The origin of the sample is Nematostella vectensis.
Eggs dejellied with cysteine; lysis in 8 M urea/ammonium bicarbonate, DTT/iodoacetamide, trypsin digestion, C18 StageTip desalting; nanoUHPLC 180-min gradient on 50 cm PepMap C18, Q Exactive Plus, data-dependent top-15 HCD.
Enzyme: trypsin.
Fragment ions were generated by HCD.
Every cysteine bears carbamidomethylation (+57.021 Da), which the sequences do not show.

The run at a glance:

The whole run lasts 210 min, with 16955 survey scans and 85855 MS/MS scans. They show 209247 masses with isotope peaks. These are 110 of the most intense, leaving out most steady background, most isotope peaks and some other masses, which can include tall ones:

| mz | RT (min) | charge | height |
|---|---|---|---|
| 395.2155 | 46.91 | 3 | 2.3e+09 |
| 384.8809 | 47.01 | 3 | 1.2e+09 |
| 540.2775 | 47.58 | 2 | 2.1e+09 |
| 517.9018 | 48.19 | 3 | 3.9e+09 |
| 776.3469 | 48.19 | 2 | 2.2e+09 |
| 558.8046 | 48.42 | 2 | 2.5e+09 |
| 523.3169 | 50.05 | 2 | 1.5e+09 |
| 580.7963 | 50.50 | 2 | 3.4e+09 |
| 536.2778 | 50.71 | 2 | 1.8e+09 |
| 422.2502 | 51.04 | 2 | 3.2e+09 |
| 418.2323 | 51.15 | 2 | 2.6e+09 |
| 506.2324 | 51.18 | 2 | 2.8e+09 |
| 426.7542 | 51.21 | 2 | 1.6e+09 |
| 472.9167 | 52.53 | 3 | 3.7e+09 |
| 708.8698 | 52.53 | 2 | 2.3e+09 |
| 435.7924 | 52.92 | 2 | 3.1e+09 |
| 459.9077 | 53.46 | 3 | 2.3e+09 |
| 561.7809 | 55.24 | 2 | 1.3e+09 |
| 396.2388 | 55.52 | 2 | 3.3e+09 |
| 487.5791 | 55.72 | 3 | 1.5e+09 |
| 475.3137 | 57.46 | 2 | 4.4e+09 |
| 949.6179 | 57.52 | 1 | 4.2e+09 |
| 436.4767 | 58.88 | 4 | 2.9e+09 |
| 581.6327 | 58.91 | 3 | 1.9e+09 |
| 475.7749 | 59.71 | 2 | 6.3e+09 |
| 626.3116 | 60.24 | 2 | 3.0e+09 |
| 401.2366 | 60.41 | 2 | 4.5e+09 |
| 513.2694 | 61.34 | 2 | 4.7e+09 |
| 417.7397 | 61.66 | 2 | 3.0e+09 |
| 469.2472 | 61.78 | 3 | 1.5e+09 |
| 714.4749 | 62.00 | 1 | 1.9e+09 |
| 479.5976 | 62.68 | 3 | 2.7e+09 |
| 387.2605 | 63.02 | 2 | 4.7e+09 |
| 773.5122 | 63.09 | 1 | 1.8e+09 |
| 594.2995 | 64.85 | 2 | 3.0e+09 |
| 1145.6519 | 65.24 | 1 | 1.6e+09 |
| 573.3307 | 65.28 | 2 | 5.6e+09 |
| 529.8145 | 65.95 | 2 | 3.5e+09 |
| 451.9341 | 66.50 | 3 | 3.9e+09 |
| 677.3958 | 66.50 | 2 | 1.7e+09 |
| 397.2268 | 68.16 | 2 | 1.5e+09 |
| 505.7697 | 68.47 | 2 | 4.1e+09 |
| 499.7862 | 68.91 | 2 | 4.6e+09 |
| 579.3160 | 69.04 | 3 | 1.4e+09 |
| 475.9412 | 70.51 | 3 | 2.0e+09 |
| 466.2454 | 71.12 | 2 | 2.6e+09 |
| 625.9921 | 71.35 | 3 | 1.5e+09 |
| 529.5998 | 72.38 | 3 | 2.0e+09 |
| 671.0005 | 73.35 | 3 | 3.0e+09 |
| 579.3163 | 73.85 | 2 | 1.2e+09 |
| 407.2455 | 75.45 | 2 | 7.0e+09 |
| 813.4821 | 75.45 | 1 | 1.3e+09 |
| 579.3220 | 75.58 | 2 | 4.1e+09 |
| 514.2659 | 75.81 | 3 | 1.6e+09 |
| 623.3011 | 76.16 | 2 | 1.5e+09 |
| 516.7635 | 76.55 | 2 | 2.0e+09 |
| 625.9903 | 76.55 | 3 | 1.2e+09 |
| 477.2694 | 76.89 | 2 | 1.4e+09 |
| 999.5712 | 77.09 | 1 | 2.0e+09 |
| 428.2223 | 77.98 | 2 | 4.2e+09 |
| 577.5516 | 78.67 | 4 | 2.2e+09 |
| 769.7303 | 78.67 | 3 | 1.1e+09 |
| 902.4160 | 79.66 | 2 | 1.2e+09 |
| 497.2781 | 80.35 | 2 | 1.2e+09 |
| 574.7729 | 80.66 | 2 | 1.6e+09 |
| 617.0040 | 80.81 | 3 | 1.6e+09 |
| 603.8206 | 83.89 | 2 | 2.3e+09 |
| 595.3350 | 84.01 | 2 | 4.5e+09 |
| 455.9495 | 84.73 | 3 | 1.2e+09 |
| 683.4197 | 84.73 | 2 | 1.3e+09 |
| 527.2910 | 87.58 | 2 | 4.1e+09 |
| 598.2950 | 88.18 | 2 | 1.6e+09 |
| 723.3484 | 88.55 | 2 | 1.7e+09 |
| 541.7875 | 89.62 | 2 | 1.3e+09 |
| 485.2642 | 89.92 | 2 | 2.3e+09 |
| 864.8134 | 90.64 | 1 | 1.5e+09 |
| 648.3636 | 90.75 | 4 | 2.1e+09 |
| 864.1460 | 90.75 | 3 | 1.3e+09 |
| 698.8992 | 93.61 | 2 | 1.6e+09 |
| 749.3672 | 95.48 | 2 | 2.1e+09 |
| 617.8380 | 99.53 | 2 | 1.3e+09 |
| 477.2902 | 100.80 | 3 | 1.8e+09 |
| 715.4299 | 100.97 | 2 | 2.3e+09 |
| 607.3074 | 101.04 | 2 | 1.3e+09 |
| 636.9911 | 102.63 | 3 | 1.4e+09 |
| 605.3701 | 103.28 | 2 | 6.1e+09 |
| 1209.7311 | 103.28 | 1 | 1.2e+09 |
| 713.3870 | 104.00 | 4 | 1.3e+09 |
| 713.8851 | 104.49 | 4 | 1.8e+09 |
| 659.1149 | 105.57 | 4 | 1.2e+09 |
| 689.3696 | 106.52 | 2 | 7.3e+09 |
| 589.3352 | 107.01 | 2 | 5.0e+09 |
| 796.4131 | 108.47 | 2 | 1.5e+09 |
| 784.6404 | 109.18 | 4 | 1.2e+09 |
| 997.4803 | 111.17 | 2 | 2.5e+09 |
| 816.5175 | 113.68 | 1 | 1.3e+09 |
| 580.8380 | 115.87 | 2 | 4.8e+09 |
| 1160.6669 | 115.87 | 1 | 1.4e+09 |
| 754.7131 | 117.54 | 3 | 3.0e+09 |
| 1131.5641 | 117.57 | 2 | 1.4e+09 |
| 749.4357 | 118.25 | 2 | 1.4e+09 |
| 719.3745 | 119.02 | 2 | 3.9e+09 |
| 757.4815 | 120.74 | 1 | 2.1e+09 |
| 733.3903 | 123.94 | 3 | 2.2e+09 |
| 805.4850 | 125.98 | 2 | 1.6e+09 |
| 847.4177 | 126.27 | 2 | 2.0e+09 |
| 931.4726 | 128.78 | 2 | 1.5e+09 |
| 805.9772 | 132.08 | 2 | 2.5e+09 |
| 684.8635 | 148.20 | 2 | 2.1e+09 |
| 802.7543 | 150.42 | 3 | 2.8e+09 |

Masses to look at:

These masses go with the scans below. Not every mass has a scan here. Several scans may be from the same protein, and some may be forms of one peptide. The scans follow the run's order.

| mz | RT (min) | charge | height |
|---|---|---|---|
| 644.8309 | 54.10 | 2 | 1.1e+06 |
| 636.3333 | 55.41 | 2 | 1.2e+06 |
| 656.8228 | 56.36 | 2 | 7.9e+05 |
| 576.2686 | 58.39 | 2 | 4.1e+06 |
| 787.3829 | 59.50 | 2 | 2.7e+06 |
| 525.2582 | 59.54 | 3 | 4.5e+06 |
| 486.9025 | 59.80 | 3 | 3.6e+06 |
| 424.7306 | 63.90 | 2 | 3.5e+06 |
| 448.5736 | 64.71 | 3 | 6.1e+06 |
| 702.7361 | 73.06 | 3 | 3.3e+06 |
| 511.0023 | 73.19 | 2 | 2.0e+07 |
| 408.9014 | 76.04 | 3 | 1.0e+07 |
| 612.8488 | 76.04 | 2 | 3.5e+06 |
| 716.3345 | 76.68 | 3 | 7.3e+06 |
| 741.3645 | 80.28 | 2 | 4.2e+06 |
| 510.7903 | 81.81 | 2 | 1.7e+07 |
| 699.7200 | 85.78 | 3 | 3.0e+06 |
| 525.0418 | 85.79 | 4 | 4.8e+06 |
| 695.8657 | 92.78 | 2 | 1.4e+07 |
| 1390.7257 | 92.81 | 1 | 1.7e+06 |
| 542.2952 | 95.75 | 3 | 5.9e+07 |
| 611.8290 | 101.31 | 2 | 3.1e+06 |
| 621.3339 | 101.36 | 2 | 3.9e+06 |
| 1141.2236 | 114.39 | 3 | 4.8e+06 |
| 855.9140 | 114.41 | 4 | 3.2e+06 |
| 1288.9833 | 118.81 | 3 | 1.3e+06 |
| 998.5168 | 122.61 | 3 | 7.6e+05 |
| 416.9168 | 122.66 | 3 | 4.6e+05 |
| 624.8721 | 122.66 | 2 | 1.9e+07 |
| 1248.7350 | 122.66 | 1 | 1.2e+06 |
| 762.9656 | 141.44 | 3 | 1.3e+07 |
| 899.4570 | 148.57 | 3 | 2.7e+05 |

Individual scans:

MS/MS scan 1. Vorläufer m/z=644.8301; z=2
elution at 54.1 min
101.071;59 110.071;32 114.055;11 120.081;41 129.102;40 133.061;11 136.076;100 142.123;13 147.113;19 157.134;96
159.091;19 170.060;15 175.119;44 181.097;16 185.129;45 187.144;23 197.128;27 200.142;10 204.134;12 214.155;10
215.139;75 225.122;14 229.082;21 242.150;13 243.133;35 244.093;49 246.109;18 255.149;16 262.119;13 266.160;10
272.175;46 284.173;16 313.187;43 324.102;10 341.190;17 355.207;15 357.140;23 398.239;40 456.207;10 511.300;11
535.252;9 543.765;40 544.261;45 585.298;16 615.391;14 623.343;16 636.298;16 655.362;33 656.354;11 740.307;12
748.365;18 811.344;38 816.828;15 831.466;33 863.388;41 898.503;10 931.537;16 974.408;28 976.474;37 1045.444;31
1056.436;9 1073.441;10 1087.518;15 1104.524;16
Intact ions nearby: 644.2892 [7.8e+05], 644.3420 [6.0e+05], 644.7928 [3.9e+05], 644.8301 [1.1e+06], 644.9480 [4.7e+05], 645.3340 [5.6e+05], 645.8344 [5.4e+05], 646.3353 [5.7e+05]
Top candidate: AIQLDYTEAHK
Assignment confidence: 0.99
Other possibilities: none
Labelled peaks:
  101.071 immonium Q
  110.071 immonium H
  129.102 y1-H2O
  136.076 immonium Y
  147.113 y1
  157.134 a2
  185.129 b2
  266.160 y2-H2O
  284.173 y2
  313.187 b3
  355.207 y3
  543.765 y9-H2O++
  544.261 y9-NH3++
  585.298 y5
  748.365 y6
  863.388 y7
  976.474 y8
  1104.524 y9

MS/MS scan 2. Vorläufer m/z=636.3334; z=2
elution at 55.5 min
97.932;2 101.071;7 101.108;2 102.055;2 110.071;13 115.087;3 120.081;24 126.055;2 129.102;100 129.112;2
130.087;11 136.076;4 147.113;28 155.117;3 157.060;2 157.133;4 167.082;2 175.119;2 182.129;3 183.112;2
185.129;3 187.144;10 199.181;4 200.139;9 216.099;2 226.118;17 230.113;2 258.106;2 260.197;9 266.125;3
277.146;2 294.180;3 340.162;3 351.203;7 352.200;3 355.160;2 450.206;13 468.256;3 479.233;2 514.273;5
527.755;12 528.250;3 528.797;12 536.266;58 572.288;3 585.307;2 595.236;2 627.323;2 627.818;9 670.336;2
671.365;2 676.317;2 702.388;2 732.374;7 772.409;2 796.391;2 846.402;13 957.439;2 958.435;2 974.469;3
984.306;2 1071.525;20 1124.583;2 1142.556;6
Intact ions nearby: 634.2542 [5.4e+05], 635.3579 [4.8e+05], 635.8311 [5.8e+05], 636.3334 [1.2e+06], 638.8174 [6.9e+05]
Top candidate: KAPQNFAYGFK with an M+1 precursor
Assignment confidence: 0.99
Other possibilities: none
Labelled peaks:
  101.071 immonium Q
  101.108 a1
  120.081 immonium F
  129.102 y1-H2O
  130.087 y1-NH3
  136.076 immonium Y
  147.113 y1
  182.129 b2-H2O
  183.112 b2-NH3
  200.139 b2
  226.118 int. PQ
  294.180 y2
  340.162 int. PQN
  351.203 y3
  479.233 y8-NH3++
  514.273 y4
  527.755 y9-NH3++
  536.266 y9++
  585.307 y5
  627.323 precursor-NH3++
  732.374 y6
  846.402 y7
  957.439 y8-NH3
  958.435 y8-NH3 isotope
  974.469 y8
  1071.525 y9
  1142.556 y10

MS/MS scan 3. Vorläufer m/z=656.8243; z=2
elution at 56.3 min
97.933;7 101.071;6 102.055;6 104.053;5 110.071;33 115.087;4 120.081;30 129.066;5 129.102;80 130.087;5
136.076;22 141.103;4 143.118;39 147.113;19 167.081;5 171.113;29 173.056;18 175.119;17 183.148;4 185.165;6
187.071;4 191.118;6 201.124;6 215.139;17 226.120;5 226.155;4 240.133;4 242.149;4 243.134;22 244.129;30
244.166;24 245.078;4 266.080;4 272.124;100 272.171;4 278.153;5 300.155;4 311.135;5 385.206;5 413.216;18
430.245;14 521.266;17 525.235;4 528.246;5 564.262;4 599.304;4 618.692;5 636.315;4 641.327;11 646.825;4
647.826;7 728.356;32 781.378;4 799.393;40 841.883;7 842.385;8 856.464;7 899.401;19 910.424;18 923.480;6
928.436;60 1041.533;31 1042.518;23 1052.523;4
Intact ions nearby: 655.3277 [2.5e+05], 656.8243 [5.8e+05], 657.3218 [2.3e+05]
Top candidate: DGVIEASIDHEK
Assignment confidence: 0.99
Other possibilities: none
Labelled peaks:
  102.055 immonium E
  110.071 immonium H
  129.102 y1-H2O
  130.087 y1-NH3
  147.113 y1
  173.056 b2
  201.124 int. SI
  215.139 int. IE-CO
  243.134 int. IE
  244.129 a3
  272.124 b3
  385.206 b4
  413.216 y3
  521.266 y9++
  528.246 y4
  599.304 y11++
  641.327 y5
  647.826 precursor-H2O++
  728.356 y6
  781.378 y7-H2O
  799.393 y7
  910.424 y8-H2O
  928.436 y8
  1041.533 y9

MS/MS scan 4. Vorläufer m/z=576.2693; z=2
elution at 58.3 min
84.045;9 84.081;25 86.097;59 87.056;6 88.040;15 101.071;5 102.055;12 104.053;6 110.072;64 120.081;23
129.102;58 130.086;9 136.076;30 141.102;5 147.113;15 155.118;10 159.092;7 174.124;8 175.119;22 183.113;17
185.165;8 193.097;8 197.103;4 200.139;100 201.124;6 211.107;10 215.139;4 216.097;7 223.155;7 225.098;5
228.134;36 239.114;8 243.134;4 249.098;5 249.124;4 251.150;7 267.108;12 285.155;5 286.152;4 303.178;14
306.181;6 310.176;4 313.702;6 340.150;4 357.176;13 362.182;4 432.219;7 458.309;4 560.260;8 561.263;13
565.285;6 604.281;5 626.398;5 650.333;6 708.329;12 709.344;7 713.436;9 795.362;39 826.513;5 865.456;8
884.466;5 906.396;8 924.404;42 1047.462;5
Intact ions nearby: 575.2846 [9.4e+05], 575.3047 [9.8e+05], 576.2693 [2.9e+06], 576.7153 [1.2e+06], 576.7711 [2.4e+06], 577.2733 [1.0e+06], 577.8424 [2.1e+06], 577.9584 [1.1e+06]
Top candidate: NLESFEEQR
Assignment confidence: 0.99
Other possibilities: none
Labelled peaks:
  84.045 immonium E-H2O
  86.097 immonium L/I
  87.056 a1
  101.071 immonium Q
  102.055 immonium E
  120.081 immonium F
  175.119 y1
  200.139 a2
  211.107 b2-NH3
  215.139 int. LE-CO
  228.134 b2
  243.134 int. LE
  286.152 y2-NH3
  303.178 y2
  340.150 b3-NH3
  357.176 b3
  432.219 y3
  561.263 y4
  708.329 y5
  795.362 y6
  906.396 y7-H2O
  924.404 y7

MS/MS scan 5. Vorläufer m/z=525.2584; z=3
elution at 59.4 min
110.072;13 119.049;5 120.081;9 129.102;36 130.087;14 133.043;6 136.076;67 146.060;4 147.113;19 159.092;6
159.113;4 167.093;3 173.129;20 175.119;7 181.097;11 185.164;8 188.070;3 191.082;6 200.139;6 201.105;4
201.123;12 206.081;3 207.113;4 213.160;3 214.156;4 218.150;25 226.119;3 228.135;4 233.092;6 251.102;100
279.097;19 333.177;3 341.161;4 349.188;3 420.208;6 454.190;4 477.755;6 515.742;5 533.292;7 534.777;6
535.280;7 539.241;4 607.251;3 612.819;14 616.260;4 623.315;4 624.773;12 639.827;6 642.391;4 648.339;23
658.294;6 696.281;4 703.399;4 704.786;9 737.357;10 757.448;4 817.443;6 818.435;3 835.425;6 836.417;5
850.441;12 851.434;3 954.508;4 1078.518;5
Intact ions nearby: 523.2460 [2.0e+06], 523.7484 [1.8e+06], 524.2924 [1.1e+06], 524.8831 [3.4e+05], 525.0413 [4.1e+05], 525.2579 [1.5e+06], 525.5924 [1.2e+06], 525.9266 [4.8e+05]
Top candidate: DYAGVNHNGILSDAK
Assignment confidence: 0.99
Other possibilities: none
Labelled peaks:
  110.072 immonium H
  129.102 y1-H2O
  130.087 y1-NH3
  136.076 immonium Y
  147.113 y1
  167.093 y3++
  200.139 y2-H2O
  201.123 y2-NH3
  218.150 y2
  228.135 int. AGV
  251.102 a2
  279.097 b2
  333.177 y3
  420.208 y4
  477.755 y9++
  533.292 y5
  534.777 y10++
  535.280 y10++ isotope
  612.819 y12++
  639.827 y13-NH3++
  648.339 y13++
  703.399 y7
  817.443 y8
  954.508 y9

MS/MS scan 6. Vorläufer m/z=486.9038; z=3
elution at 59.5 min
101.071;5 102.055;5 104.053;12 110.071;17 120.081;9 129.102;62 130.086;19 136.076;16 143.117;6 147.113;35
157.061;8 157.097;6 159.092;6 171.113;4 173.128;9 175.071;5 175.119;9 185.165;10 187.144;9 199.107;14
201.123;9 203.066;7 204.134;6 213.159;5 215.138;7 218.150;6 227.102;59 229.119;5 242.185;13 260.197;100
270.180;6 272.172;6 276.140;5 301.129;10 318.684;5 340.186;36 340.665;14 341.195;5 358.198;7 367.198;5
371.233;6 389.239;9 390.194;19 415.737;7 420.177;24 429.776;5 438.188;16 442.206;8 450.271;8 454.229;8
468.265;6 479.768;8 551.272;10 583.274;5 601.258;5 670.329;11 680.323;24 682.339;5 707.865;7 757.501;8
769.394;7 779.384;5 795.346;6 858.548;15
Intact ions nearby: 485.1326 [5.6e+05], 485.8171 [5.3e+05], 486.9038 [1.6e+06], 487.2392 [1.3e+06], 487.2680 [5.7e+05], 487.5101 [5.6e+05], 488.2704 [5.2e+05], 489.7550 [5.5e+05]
Top candidate: HYHLLDPESYGK
Assignment confidence: 0.99
Other possibilities: none
Labelled peaks:
  102.055 immonium E
  110.071 immonium H
  129.102 y1-H2O
  130.086 y1-NH3
  136.076 immonium Y
  147.113 y1
  204.134 y2
  276.140 b4++
  301.129 b2
  340.665 y6++
  367.198 y3
  390.194 b6++
  420.177 b3-H2O
  438.188 b3
  454.229 y4
  551.272 b4
  583.274 y5
  680.323 y6
  779.384 b6
  795.346 y7

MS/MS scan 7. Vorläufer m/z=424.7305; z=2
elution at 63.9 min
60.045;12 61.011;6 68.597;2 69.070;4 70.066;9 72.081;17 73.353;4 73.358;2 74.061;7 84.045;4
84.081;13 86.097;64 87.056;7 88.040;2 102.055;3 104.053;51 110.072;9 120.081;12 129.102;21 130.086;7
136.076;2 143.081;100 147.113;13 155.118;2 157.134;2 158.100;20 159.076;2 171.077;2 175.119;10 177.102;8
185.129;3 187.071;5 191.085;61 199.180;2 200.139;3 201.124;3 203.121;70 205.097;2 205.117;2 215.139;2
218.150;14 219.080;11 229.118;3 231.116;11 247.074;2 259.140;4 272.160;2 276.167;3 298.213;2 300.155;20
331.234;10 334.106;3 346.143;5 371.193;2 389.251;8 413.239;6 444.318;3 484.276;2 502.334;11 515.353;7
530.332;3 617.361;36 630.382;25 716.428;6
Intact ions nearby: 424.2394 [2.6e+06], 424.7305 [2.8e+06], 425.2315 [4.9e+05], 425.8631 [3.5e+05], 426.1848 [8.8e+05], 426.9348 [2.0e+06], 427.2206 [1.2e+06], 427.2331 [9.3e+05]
Top candidate: SMDALLAK
Assignment confidence: 0.99
Other possibilities: none
Labelled peaks:
  60.045 a1
  84.081 immonium K-NH3
  86.097 immonium L/I
  88.040 immonium D
  104.053 immonium M
  129.102 y1-H2O
  130.086 y1-NH3
  147.113 y1
  191.085 a2
  200.139 y2-H2O
  201.124 y2-NH3
  218.150 y2
  219.080 b2
  298.213 int. ALL
  300.155 int. DAL
  331.234 y3
  334.106 b3
  413.239 int. DALL
  444.318 y4
  515.353 y5
  630.382 y6
Looks chimeric with: MVDIITR [z=2] - y1 175.119, b2 231.116, y2 276.167, b3 346.143, y3 389.251, y4 502.334, y5 617.361, y6 716.428

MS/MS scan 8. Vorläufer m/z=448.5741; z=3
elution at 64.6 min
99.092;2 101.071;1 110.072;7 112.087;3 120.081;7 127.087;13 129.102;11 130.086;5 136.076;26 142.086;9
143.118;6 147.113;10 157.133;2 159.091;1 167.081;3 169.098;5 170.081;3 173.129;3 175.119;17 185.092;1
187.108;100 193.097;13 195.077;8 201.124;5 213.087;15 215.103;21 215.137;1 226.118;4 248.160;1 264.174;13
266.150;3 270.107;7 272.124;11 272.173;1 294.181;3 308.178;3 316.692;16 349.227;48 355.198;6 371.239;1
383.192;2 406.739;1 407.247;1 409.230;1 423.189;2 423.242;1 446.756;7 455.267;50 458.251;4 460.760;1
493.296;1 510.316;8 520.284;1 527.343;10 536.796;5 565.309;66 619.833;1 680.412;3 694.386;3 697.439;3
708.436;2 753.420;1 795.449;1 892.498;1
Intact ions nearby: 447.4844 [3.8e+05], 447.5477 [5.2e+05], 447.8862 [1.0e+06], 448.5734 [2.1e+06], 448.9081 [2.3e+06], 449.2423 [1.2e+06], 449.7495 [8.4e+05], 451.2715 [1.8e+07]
Top candidate: DVGYPDGIPVRR
Assignment confidence: 0.99
Other possibilities: none
Labelled peaks:
  112.087 immonium R-NH3
  136.076 immonium Y
  175.119 y1
  185.092 int. PD-CO
  187.108 a2
  213.087 int. PD
  215.103 b2
  264.174 y4++
  270.107 int. PDG
  272.124 b3
  349.227 y6++
  383.192 int. PDGI
  406.739 y7++
  446.756 y8-NH3++
  455.267 y8++
  510.316 y4-NH3
  527.343 y4
  536.796 y9++
  565.309 y10++
  795.449 y7-NH3
  892.498 y8-NH3

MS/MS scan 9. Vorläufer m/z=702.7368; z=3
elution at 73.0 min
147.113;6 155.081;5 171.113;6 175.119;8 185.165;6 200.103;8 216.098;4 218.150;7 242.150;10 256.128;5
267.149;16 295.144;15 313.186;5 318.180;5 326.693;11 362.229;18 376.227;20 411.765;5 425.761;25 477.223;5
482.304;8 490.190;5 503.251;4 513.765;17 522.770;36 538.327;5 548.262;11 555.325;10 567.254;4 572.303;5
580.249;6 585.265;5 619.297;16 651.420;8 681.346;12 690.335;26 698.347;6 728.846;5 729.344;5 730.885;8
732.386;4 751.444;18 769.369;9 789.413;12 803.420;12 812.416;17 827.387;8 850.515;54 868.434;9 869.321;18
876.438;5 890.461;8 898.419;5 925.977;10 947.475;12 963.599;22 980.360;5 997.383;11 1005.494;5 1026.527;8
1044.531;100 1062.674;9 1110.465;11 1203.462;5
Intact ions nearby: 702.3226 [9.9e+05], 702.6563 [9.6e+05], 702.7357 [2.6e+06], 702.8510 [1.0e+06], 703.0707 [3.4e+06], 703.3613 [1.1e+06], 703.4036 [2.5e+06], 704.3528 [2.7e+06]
Top candidate: AQIKNPVVIVPGTGGSQIEAK
Assignment confidence: 0.99
Other possibilities: none
Labelled peaks:
  147.113 y1
  155.081 int. PG
  200.103 b2
  216.098 int. SQ
  218.150 y2
  242.150 int. QI
  256.128 int. PGT
  313.186 b3
  318.180 b6-NH3++
  326.693 b6++
  376.227 b7++
  425.761 b8++
  482.304 b9++
  513.765 y11-H2O++
  522.770 y11++
  555.325 b5
  572.303 y12++
  732.386 y7
  751.444 b7
  789.413 y8
  850.515 b8
  890.461 y9
  947.475 y10
  963.599 b9
  1026.527 y11-H2O
  1044.531 y11
  1062.674 b10

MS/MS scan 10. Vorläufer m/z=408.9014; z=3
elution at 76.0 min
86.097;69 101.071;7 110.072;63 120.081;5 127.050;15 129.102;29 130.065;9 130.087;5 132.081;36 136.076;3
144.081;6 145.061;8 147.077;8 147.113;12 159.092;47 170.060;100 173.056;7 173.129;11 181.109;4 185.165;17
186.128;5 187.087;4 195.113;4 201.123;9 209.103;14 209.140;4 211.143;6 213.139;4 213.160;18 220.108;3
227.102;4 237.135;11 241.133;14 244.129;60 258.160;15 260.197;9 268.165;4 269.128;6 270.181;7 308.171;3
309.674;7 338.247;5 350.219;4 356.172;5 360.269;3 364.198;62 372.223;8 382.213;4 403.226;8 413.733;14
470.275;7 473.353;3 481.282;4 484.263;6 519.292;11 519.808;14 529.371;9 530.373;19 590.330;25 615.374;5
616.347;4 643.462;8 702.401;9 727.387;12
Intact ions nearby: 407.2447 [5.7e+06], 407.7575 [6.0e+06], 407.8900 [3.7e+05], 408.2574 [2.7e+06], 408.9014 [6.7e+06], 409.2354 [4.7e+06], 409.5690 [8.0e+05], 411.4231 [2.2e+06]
Top candidate: WVLVHAFKPQ
Assignment confidence: 0.99
Other possibilities: none
Labelled peaks:
  86.097 immonium L/I
  101.071 immonium Q
  110.072 immonium H
  120.081 immonium F
  147.077 y1
  159.092 immonium W
  181.109 int. HA-CO
  185.165 int. VL-CO
  209.103 int. HA
  209.140 int. VH-CO
  213.160 int. VL
  227.102 y2-NH3
  237.135 int. VH
  244.129 y2
  258.160 a2
  308.171 int. VHA
  350.219 int. LVH
  356.172 int. HAF
  364.198 y6++
  372.223 y3
  403.226 precursor-NH3+++
  413.733 y7++
  470.275 y8++
  484.263 int. HAFK
  519.292 y4
  519.808 y9++
  590.330 y5
  727.387 y6

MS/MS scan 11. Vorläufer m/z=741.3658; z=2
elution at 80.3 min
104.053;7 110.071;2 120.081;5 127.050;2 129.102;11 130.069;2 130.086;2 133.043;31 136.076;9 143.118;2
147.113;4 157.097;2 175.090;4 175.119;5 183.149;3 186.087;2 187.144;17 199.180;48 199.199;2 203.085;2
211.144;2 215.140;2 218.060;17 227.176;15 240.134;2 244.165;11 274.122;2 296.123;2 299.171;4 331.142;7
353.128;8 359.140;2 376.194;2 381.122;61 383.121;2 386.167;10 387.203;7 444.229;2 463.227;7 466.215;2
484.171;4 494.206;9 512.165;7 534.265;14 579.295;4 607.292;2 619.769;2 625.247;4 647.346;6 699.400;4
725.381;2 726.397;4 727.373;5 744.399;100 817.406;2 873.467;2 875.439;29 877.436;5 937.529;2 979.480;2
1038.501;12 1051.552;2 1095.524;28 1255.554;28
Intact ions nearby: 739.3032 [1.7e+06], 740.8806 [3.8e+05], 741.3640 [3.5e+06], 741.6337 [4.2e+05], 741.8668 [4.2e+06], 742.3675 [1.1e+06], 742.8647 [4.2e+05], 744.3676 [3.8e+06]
Top candidate: LICGYMPIASSNR
Assignment confidence: 0.99
Other possibilities: none
Labelled peaks:
  104.053 immonium M
  133.043 immonium C(cam)
  136.076 immonium Y
  175.119 y1
  183.149 int. PI-CO
  199.180 a2
  211.144 int. PI
  218.060 int. CG
  227.176 b2
  274.122 int. IC
  331.142 int. ICG
  376.194 y3
  381.122 int. CGY
  387.203 b3
  444.229 b4
  463.227 y4
  494.206 int. ICGY
  512.165 int. CGYM
  534.265 y5
  579.295 a5
  607.292 b5
  619.769 y11-NH3++
  647.346 y6
  726.397 y7-H2O
  727.373 y7-NH3
  744.399 y7
  875.439 y8
  1038.501 y9
  1095.524 y10
  1255.554 y11

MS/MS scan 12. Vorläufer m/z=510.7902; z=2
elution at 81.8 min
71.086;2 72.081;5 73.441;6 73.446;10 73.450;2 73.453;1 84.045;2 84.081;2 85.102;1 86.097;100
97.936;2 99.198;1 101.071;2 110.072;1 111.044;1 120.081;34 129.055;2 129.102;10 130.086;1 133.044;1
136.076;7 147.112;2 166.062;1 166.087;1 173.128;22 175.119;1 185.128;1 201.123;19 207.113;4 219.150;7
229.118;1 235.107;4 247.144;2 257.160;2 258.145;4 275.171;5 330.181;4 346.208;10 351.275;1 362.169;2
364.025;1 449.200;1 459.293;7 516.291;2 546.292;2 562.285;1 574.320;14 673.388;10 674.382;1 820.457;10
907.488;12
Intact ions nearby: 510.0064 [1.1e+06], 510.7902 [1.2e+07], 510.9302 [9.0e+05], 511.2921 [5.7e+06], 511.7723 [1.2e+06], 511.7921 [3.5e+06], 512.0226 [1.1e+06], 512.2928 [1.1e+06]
Top candidate: ISFVDIAQK
Assignment confidence: 0.99
Other possibilities: none
Labelled peaks:
  72.081 immonium V
  84.045 immonium Q-NH3
  84.081 immonium K-NH3
  86.097 immonium L/I
  101.071 immonium Q
  120.081 immonium F
  129.102 y1-H2O
  130.086 y1-NH3
  147.112 y1
  173.128 a2
  185.128 int. IA
  201.123 b2
  207.113 int. SF-CO
  219.150 int. FV-CO
  229.118 int. DI
  235.107 int. SF
  247.144 int. FV
  257.160 y2-H2O
  258.145 y2-NH3
  275.171 y2
  330.181 b3-H2O
  346.208 y3
  362.169 int. FVD
  449.200 int. SFVD
  459.293 y4
  562.285 b5
  574.320 y5
  673.388 y6
  820.457 y7
  907.488 y8

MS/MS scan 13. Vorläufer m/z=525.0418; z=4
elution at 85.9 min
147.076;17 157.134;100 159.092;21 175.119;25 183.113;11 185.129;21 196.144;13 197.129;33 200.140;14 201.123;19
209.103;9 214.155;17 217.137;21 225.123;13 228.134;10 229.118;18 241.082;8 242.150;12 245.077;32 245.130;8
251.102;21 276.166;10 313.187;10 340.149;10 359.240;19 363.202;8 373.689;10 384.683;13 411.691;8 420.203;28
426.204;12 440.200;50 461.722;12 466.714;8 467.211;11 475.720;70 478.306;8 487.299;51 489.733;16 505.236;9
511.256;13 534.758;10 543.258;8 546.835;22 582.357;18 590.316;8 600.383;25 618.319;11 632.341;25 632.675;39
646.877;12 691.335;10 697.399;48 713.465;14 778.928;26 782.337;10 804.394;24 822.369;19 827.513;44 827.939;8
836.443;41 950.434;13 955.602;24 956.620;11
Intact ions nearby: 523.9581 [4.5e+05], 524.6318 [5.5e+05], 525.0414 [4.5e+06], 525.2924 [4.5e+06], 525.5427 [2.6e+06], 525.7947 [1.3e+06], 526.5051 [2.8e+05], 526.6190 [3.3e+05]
Against scan 1, the neutral mass is about 808.49 Da heavier. Shared peaks include scan 1's b2 and b3. Moved by the same mass: that scan's y1 to 955.602 (y8 here).
Top candidate: AIQLDYTEAHKNLLQAIR
Assignment confidence: 0.99
Other possibilities: none
Labelled peaks:
  157.134 a2
  175.119 y1
  185.129 b2
  200.140 int. NL-CO
  201.123 int. LD-CO
  209.103 int. AH
  214.155 int. IQ-CO
  228.134 int. NL
  229.118 int. LD
  242.150 int. IQ
  313.187 b3
  359.240 y3
  478.306 y8++
  487.299 y4
  546.835 y9++
  582.357 y10++
  600.383 y5
  646.877 y11++
  697.399 y12++
  713.465 y6
  778.928 y13++
  827.513 y7
  827.939 y14-NH3++
  836.443 y14++
  955.602 y8

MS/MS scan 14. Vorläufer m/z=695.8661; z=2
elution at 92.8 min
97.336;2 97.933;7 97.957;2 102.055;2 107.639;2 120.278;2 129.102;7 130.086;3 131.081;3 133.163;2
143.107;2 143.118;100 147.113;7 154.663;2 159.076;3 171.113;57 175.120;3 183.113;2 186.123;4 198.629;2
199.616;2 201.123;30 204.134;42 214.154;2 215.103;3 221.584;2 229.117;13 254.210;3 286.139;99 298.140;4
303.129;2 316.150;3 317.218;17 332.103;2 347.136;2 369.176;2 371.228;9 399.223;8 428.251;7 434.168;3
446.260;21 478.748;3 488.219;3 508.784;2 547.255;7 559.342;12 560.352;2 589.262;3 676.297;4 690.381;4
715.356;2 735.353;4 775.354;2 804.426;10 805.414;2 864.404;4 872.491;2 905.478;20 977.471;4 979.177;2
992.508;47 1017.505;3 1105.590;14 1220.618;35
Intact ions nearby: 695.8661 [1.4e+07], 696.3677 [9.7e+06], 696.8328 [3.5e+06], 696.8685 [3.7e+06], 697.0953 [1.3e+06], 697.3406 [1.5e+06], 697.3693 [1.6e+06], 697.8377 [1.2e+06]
Top candidate: AVDLSTNMIEIGK
Assignment confidence: 0.99
Other possibilities: none
Labelled peaks:
  102.055 immonium E
  129.102 y1-H2O
  130.086 y1-NH3
  143.118 a2
  147.113 y1
  171.113 b2
  183.113 int. LS-H2O
  186.123 y2-H2O
  201.123 int. LS
  204.134 y2
  215.103 int. VD
  229.117 int. DL
  286.139 b3
  298.140 int. DLS-H2O
  303.129 int. STN
  316.150 int. DLS
  317.218 y3
  347.136 int. TNM
  371.228 a4
  399.223 b4
  428.251 y4-H2O
  434.168 int. STNM
  446.260 y4
  488.219 int. NMIE
  559.342 y5
  690.381 y6
  804.426 y7
  905.478 y8
  992.508 y9
  1105.590 y10
  1220.618 y11

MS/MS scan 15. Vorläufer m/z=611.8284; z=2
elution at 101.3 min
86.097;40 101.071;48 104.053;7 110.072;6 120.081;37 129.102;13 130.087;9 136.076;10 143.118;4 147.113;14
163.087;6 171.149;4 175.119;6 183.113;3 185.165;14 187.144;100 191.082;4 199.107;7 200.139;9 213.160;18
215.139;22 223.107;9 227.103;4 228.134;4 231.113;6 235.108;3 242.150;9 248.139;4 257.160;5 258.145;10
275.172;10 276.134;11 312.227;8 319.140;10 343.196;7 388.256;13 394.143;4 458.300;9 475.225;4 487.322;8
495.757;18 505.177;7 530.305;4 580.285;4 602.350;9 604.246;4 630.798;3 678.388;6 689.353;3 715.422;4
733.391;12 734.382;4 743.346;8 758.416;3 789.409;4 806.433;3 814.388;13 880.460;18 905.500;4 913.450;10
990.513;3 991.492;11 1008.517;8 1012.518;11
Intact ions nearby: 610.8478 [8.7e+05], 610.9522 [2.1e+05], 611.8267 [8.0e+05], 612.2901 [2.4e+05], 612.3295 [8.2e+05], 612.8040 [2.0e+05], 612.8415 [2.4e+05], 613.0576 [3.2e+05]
Top candidate: TLQFMDVLQK
Assignment confidence: 0.99
Other possibilities: none
Labelled peaks:
  86.097 immonium L/I
  101.071 immonium Q
  104.053 immonium M
  120.081 immonium F
  129.102 y1-H2O
  130.087 y1-NH3
  147.113 y1
  185.165 int. VL-CO
  187.144 a2
  213.160 int. VL
  215.139 b2
  242.150 int. LQ
  248.139 int. QF-CO
  257.160 y2-H2O
  258.145 y2-NH3
  275.172 y2
  276.134 int. QF
  343.196 b3
  388.256 y3
  394.143 int. FMD
  487.322 y4
  495.757 y8-H2O++
  602.350 y5
  733.391 y6
  880.460 y7
  990.513 y8-H2O
  991.492 y8-NH3
  1008.517 y8

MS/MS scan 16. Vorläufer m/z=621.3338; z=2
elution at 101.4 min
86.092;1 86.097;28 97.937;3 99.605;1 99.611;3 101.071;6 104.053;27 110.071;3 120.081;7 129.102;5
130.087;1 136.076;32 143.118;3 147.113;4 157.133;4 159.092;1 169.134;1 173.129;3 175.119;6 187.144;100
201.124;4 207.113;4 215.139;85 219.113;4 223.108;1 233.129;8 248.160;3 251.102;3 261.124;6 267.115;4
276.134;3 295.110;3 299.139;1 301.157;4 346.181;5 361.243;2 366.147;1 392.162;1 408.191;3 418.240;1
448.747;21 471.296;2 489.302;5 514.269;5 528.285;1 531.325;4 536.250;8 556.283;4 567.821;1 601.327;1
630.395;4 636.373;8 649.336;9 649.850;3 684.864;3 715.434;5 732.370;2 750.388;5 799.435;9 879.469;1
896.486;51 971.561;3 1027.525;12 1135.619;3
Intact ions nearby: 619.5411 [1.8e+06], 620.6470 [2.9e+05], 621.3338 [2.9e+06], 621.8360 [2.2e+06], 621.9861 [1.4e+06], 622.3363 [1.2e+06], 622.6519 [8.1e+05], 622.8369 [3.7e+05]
Top candidate: TLMPYFQLTK
Assignment confidence: 0.99
Other possibilities: none
Labelled peaks:
  86.097 immonium L/I
  101.071 immonium Q
  104.053 immonium M
  120.081 immonium F
  129.102 y1-H2O
  130.087 y1-NH3
  136.076 immonium Y
  147.113 y1
  187.144 a2
  215.139 b2
  233.129 int. PY-CO
  248.160 y2
  261.124 int. PY
  276.134 int. FQ
  346.181 b3
  361.243 y3
  392.162 int. MPY
  408.191 int. PYF
  448.747 y7++
  471.296 y4-H2O
  489.302 y4
  514.269 y8++
  536.250 int. PYFQ
  636.373 y5
  649.336 int. PYFQL
  799.435 y6
  879.469 y7-NH3
  896.486 y7
  1027.525 y8
Looks chimeric with: LSYMAYYNNLVLKDR [z=3] - y1 175.119, b2 201.124, y3 418.240, y4 531.325, y5 630.395, y8 971.561

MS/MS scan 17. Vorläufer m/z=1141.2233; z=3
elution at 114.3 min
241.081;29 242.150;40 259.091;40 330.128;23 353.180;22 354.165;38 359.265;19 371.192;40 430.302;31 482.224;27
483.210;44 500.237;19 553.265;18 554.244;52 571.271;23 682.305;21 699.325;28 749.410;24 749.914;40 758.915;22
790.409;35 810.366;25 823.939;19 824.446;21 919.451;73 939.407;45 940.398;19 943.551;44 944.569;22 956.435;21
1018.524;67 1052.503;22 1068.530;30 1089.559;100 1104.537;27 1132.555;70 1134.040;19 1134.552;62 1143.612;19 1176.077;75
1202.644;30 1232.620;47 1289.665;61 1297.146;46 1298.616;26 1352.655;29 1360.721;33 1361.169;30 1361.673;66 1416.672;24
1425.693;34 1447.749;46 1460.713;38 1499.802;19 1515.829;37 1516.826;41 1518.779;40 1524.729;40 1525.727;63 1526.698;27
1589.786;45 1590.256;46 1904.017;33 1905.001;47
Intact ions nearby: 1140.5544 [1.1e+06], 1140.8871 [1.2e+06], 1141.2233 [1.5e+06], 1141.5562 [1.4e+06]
Top candidate: QLEEAQQELSGASSEADKASASIAVECAEALVK with an M+2 precursor
Assignment confidence: 0.98
Other possibilities: none
Labelled peaks:
  241.081 int. EE-H2O
  242.150 b2
  259.091 int. EE
  330.128 int. EEA
  353.180 b3-H2O
  354.165 b3-NH3
  359.265 y3
  371.192 b3
  430.302 y4
  482.224 b4-H2O
  483.210 b4-NH3
  500.237 b4
  553.265 b5-H2O
  554.244 b5-NH3
  571.271 b5
  682.305 b6-NH3
  699.325 b6
  790.409 y7
  810.366 b7-NH3
  823.939 y16++
  824.446 y16++ isotope
  919.451 y8
  939.407 b8-NH3
  956.435 b8
  1018.524 y9
  1052.503 b9-NH3
  1068.530 y21++
  1089.559 y10
  1132.555 y23++
  1134.552 precursor-H2O+++
  1176.077 y24++
  1202.644 y11
  1232.620 y25++
  1289.665 y12
  1297.146 y26++
  1352.655 y27-NH3++
  1360.721 y13
  1361.169 y27++
  1361.673 y27++ isotope
  1416.672 y28-NH3++
  1447.749 y14
  1460.713 y29++
  1518.779 y15

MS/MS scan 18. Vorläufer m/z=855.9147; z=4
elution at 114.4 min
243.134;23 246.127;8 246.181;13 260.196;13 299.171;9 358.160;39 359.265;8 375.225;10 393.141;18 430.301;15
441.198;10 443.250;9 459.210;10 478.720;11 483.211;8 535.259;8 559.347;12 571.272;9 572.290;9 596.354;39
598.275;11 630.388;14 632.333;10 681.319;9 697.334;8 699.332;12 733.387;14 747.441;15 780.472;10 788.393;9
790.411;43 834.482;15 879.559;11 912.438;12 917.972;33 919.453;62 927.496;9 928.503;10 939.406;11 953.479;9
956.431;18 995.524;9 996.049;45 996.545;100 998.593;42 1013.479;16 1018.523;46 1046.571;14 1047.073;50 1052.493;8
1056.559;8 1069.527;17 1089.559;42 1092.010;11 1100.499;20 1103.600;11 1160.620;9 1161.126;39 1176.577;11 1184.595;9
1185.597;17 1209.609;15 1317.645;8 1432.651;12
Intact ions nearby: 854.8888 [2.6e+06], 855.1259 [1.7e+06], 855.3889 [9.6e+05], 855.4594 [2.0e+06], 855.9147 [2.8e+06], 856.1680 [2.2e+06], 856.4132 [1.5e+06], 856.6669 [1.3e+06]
Top candidate: QLEEAQQELSGASSEADKASASIAVECAEALVK with an M+1 precursor
Assignment confidence: 0.90
Other possibilities: none
Labelled peaks:
  246.181 y2
  359.265 y3
  430.301 y4
  483.211 b4-NH3
  559.347 y5
  571.272 b5
  630.388 y6
  681.319 b6-H2O
  699.332 b6
  790.411 y7
  919.453 y8
  939.406 b8-NH3
  956.431 b8
  1018.523 y9
  1052.493 b9-NH3
  1089.559 y10
  1100.499 b22-H2O++

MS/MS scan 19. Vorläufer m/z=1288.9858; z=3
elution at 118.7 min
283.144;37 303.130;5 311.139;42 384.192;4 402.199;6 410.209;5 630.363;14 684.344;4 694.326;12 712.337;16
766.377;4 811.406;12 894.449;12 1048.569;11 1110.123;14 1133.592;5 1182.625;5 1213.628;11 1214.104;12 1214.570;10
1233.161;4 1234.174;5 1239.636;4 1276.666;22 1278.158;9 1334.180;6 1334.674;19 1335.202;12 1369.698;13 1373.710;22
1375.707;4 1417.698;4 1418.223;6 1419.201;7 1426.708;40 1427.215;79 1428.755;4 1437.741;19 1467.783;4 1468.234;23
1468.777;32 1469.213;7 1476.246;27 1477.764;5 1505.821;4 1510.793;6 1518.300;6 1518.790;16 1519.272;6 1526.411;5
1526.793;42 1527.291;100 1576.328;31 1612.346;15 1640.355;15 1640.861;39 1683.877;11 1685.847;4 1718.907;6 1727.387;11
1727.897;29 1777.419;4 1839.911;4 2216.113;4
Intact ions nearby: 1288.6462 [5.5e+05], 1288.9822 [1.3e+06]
Top candidate: YFVSSGAVTVNADSTVQILAEEAHPLDRFDVQAANK with an M+2 precursor
Assignment confidence: 0.99
Other possibilities: none
Labelled peaks:
  283.144 a2
  303.130 int. SSGA
  311.139 b2
  410.209 b3
  630.363 y6
  684.344 a7
  694.326 b7-H2O
  712.337 b7
  811.406 b8
  894.449 b9-H2O
  1048.569 y9
  1182.625 y21++
  1233.161 y22++
  1276.666 y11
  1334.180 y24++
  1334.674 y24++ isotope
  1369.698 y25++
  1373.710 y12
  1417.698 y26-H2O++
  1418.223 y26-NH3++
  1426.708 y26++
  1427.215 y26++ isotope
  1476.246 y27++
  1477.764 b28-NH3++
  1510.793 y13
  1518.300 y28-NH3++
  1518.790 y28-NH3++ isotope
  1526.793 y28++
  1527.291 y28++ isotope
  1576.328 y29++
  1640.355 y31++
  1640.861 y31++ isotope
  1683.877 y32++
  1727.387 y33++
  1727.897 y33++ isotope
  1839.911 b18

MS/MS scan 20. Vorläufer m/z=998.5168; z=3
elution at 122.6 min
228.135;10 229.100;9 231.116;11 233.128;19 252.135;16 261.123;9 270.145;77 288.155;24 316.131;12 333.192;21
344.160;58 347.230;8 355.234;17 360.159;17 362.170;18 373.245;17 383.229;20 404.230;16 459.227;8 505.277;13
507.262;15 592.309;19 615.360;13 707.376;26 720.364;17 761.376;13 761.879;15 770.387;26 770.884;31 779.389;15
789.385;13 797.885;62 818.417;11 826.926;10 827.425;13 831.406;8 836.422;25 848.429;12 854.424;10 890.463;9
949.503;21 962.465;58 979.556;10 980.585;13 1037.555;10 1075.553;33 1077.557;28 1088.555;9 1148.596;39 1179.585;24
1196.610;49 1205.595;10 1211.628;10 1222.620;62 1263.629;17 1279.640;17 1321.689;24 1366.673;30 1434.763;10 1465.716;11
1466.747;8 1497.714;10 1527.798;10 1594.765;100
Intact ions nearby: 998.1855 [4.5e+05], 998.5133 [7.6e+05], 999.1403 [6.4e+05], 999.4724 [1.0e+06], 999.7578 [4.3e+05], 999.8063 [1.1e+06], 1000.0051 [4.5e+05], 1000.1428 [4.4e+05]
Top candidate: QVTLLSHSLGCPYTLVFLNQQSTAWK with an M+2 precursor
Assignment confidence: 0.99
Other possibilities: none
Labelled peaks:
  228.135 b2
  333.192 y2
  344.160 int. PYT-H2O
  362.170 int. PYT
  404.230 y3
  505.277 y4
  592.309 y5
  720.364 y6
  770.387 b14-H2O++
  770.884 b14-NH3++
  779.389 b14++
  826.926 b15-H2O++
  827.425 b15-NH3++
  831.406 y7-NH3
  848.429 y7
  962.465 y8
  979.556 b9
  1075.553 y9
  1179.585 b11-NH3
  1196.610 b11
  1205.595 y10-NH3
  1222.620 y10
  1321.689 y11
  1434.763 y12

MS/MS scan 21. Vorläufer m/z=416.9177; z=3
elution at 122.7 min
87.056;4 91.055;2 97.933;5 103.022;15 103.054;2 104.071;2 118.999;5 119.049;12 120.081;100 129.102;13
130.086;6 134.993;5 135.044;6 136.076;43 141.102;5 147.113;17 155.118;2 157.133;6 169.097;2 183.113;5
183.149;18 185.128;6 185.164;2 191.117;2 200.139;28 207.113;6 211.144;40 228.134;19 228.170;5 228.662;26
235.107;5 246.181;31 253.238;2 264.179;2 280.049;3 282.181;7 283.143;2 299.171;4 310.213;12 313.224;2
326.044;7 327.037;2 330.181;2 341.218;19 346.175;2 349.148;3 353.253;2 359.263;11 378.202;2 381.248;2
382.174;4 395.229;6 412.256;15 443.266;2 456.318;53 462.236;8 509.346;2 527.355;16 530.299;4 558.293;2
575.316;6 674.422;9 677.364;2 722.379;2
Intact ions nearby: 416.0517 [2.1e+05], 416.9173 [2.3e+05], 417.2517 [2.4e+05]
Top candidate: NLIAYFAPLVK
Assignment confidence: 0.99
Other possibilities: none
Labelled peaks:
  87.056 a1
  120.081 immonium F
  129.102 y1-H2O
  130.086 y1-NH3
  136.076 immonium Y
  141.102 int. AP-CO
  147.113 y1
  157.133 int. IA-CO
  169.097 int. AP
  183.149 int. PL-CO
  185.128 int. IA
  200.139 a2
  207.113 int. AY-CO
  211.144 int. PL
  228.134 b2
  228.170 y2-H2O
  228.662 y4++
  235.107 int. AY
  246.181 y2
  264.179 y5++
  282.181 int. APL
  310.213 int. PLV
  313.224 a3
  341.218 b3
  359.263 y3
  381.248 int. APLV
  382.174 int. AYF
  395.229 b4-NH3
  412.256 b4
  456.318 y4
  527.355 y5
  558.293 b5-NH3
  575.316 b5
  674.422 y6
  722.379 b6

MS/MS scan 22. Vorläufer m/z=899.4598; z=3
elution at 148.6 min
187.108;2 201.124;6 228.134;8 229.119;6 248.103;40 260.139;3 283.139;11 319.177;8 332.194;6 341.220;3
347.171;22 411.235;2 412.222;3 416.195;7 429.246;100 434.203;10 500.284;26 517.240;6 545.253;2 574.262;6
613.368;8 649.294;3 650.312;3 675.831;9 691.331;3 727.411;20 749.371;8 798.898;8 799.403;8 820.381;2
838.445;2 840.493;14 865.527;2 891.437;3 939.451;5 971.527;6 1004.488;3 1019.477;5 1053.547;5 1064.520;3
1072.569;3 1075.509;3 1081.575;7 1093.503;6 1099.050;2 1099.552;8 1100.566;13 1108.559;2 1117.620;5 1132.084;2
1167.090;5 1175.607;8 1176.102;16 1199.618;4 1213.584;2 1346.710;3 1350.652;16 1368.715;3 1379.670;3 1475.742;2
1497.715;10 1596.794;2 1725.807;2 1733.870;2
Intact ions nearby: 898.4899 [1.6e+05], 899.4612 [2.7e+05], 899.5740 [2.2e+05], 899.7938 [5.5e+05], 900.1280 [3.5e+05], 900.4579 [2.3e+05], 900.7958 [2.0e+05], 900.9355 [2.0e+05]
Top candidate: (carb)-GFVSTGGLETTKEFVEMLNLAPGQK
Assignment confidence: 0.85
Other possibilities: none of these 0.15
Labelled peaks:
  187.108 int. VS
  201.124 int. VE-CO
  228.134 int. LN
  229.119 int. VE
  248.103 b2
  283.139 int. PGQ
  319.177 a3
  332.194 y3
  341.220 int. LNL
  347.171 b3
  411.235 y4-H2O
  412.222 y4-NH3
  416.195 b4-H2O
  429.246 y4
  434.203 b4
  500.284 y5
  517.240 b5-H2O
  574.262 b6-H2O
  613.368 y6
  649.294 b7
  675.831 b13++
  727.411 y7
  749.371 b14++
  798.898 b15++
  799.403 b15++ isotope
  840.493 y8
  971.527 y9
  1072.569 y20-H2O++
  1075.509 b11-H2O
  1081.575 y20++
  1093.503 b11
  1099.050 b20++
  1100.566 y10
  1132.084 y21++
  1167.090 y22-NH3++
  1175.607 y22++
  1176.102 y22++ isotope
  1346.710 y12
  1350.652 b13
  1475.742 y13
  1497.715 b14
  1596.794 b15
  1725.807 b16

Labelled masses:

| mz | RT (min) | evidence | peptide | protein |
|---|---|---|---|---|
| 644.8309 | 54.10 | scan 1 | AIQLDYTEAHK | 26S proteasome regulatory subunit RPN3 (A7SQQ7) |
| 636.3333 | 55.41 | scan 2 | KAPQNFAYGFK with an M+1 precursor | 26S proteasome regulatory subunit RPN3 (A7SQQ7) |
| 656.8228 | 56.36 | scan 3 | DGVIEASIDHEK | 26S proteasome regulatory subunit RPN3 (A7SQQ7) |
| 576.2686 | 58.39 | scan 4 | NLESFEEQR | 26S proteasome regulatory subunit RPN3 (A7SQQ7) |
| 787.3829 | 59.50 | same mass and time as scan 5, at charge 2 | DYAGVNHNGILSDAK | Group XV phospholipase A2 (A7SQQ2) |
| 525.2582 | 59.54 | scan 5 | DYAGVNHNGILSDAK | Group XV phospholipase A2 (A7SQQ2) |
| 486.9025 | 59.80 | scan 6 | HYHLLDPESYGK | phosphoethanolamine N-methyltransferase (A7S0M9) |
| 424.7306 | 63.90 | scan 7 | SMDALLAK | 26S proteasome regulatory subunit RPN3 (A7SQQ7) |
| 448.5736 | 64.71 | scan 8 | DVGYPDGIPVRR | Group XV phospholipase A2 (A7SQQ2) |
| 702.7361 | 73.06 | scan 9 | AQIKNPVVIVPGTGGSQIEAK | Group XV phospholipase A2 (A7SQQ2) |
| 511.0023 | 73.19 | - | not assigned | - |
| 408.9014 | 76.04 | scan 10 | WVLVHAFKPQ | phosphoethanolamine N-methyltransferase (A7S0M9) |
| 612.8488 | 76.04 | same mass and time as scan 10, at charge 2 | WVLVHAFKPQ | phosphoethanolamine N-methyltransferase (A7S0M9) |
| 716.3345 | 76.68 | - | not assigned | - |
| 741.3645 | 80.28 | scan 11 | LICGYMPIASSNR | 26S proteasome regulatory subunit RPN3 (A7SQQ7) |
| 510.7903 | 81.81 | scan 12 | ISFVDIAQK | 26S proteasome regulatory subunit RPN3 (A7SQQ7) |
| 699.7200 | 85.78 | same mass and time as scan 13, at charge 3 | AIQLDYTEAHKNLLQAIR | 26S proteasome regulatory subunit RPN3 (A7SQQ7) |
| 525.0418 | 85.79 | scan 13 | AIQLDYTEAHKNLLQAIR | 26S proteasome regulatory subunit RPN3 (A7SQQ7) |
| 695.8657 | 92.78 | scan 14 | AVDLSTNMIEIGK | phosphoethanolamine N-methyltransferase (A7S0M9) |
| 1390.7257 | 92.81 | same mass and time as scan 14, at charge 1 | AVDLSTNMIEIGK | phosphoethanolamine N-methyltransferase (A7S0M9) |
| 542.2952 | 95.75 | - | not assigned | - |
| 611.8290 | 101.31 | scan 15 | TLQFMDVLQK | phosphoethanolamine N-methyltransferase (A7S0M9) |
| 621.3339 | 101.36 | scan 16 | TLMPYFQLTK | 26S proteasome regulatory subunit RPN3 (A7SQQ7) |
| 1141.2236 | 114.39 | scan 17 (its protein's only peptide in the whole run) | QLEEAQQELSGASSEADKASASIAVECAEALVK with an M+2 precursor | ATP synthase F(1) complex subunit delta, mitochondrial (A7S6P8) (rests on one peptide) |
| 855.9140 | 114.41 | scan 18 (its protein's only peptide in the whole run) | QLEEAQQELSGASSEADKASASIAVECAEALVK with an M+1 precursor | ATP synthase F(1) complex subunit delta, mitochondrial (A7S6P8) (rests on one peptide) |
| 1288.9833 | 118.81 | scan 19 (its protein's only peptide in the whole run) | YFVSSGAVTVNADSTVQILAEEAHPLDRFDVQAANK with an M+2 precursor | ATP synthase F(1) complex subunit delta, mitochondrial (A7S6P8) (rests on one peptide) |
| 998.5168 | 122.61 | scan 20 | QVTLLSHSLGCPYTLVFLNQQSTAWK with an M+2 precursor | Group XV phospholipase A2 (A7SQQ2) |
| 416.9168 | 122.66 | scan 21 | NLIAYFAPLVK | Group XV phospholipase A2 (A7SQQ2) |
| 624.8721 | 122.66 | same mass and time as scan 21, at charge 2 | NLIAYFAPLVK | Group XV phospholipase A2 (A7SQQ2) |
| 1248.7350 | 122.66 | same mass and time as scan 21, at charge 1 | NLIAYFAPLVK | Group XV phospholipase A2 (A7SQQ2) |
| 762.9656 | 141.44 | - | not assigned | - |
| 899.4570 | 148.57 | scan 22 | (carb)-GFVSTGGLETTKEFVEMLNLAPGQK | phosphoethanolamine N-methyltransferase (A7S0M9) |

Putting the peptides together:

- Scans 1, 2, 3, 4, 7, 11, 12, 13 and 16: 9 peptides of 26S proteasome regulatory subunit RPN3 (NEMVEDRAFT_v1g233482, A7SQQ7). These scans cover residues 77-89, 164-171, 259-287, 318-327, 379-387, 406-417 and 466-474 of its 495 residues.
- Scans 5, 8, 9, 20 and 21: 5 peptides of Group XV phospholipase A2 (NEMVEDRAFT_v1g192479, A7SQQ2). These scans cover residues 30-50, 127-137, 186-211, 296-307 and 385-399 of its 410 residues.
- Scans 6, 10, 14, 15 and 22: 5 peptides of phosphoethanolamine N-methyltransferase (NEMVEDRAFT_v1g164983, A7S0M9). These scans cover residues 33-57, 82-94, 178-189, 205-214 and 256-265 of its 265 residues.
- Scans 17, 18 and 19: 2 peptides of ATP synthase F(1) complex subunit delta, mitochondrial (NEMVEDRAFT_v1g186353, A7S6P8). These scans cover residues 59-127 of its 130 residues.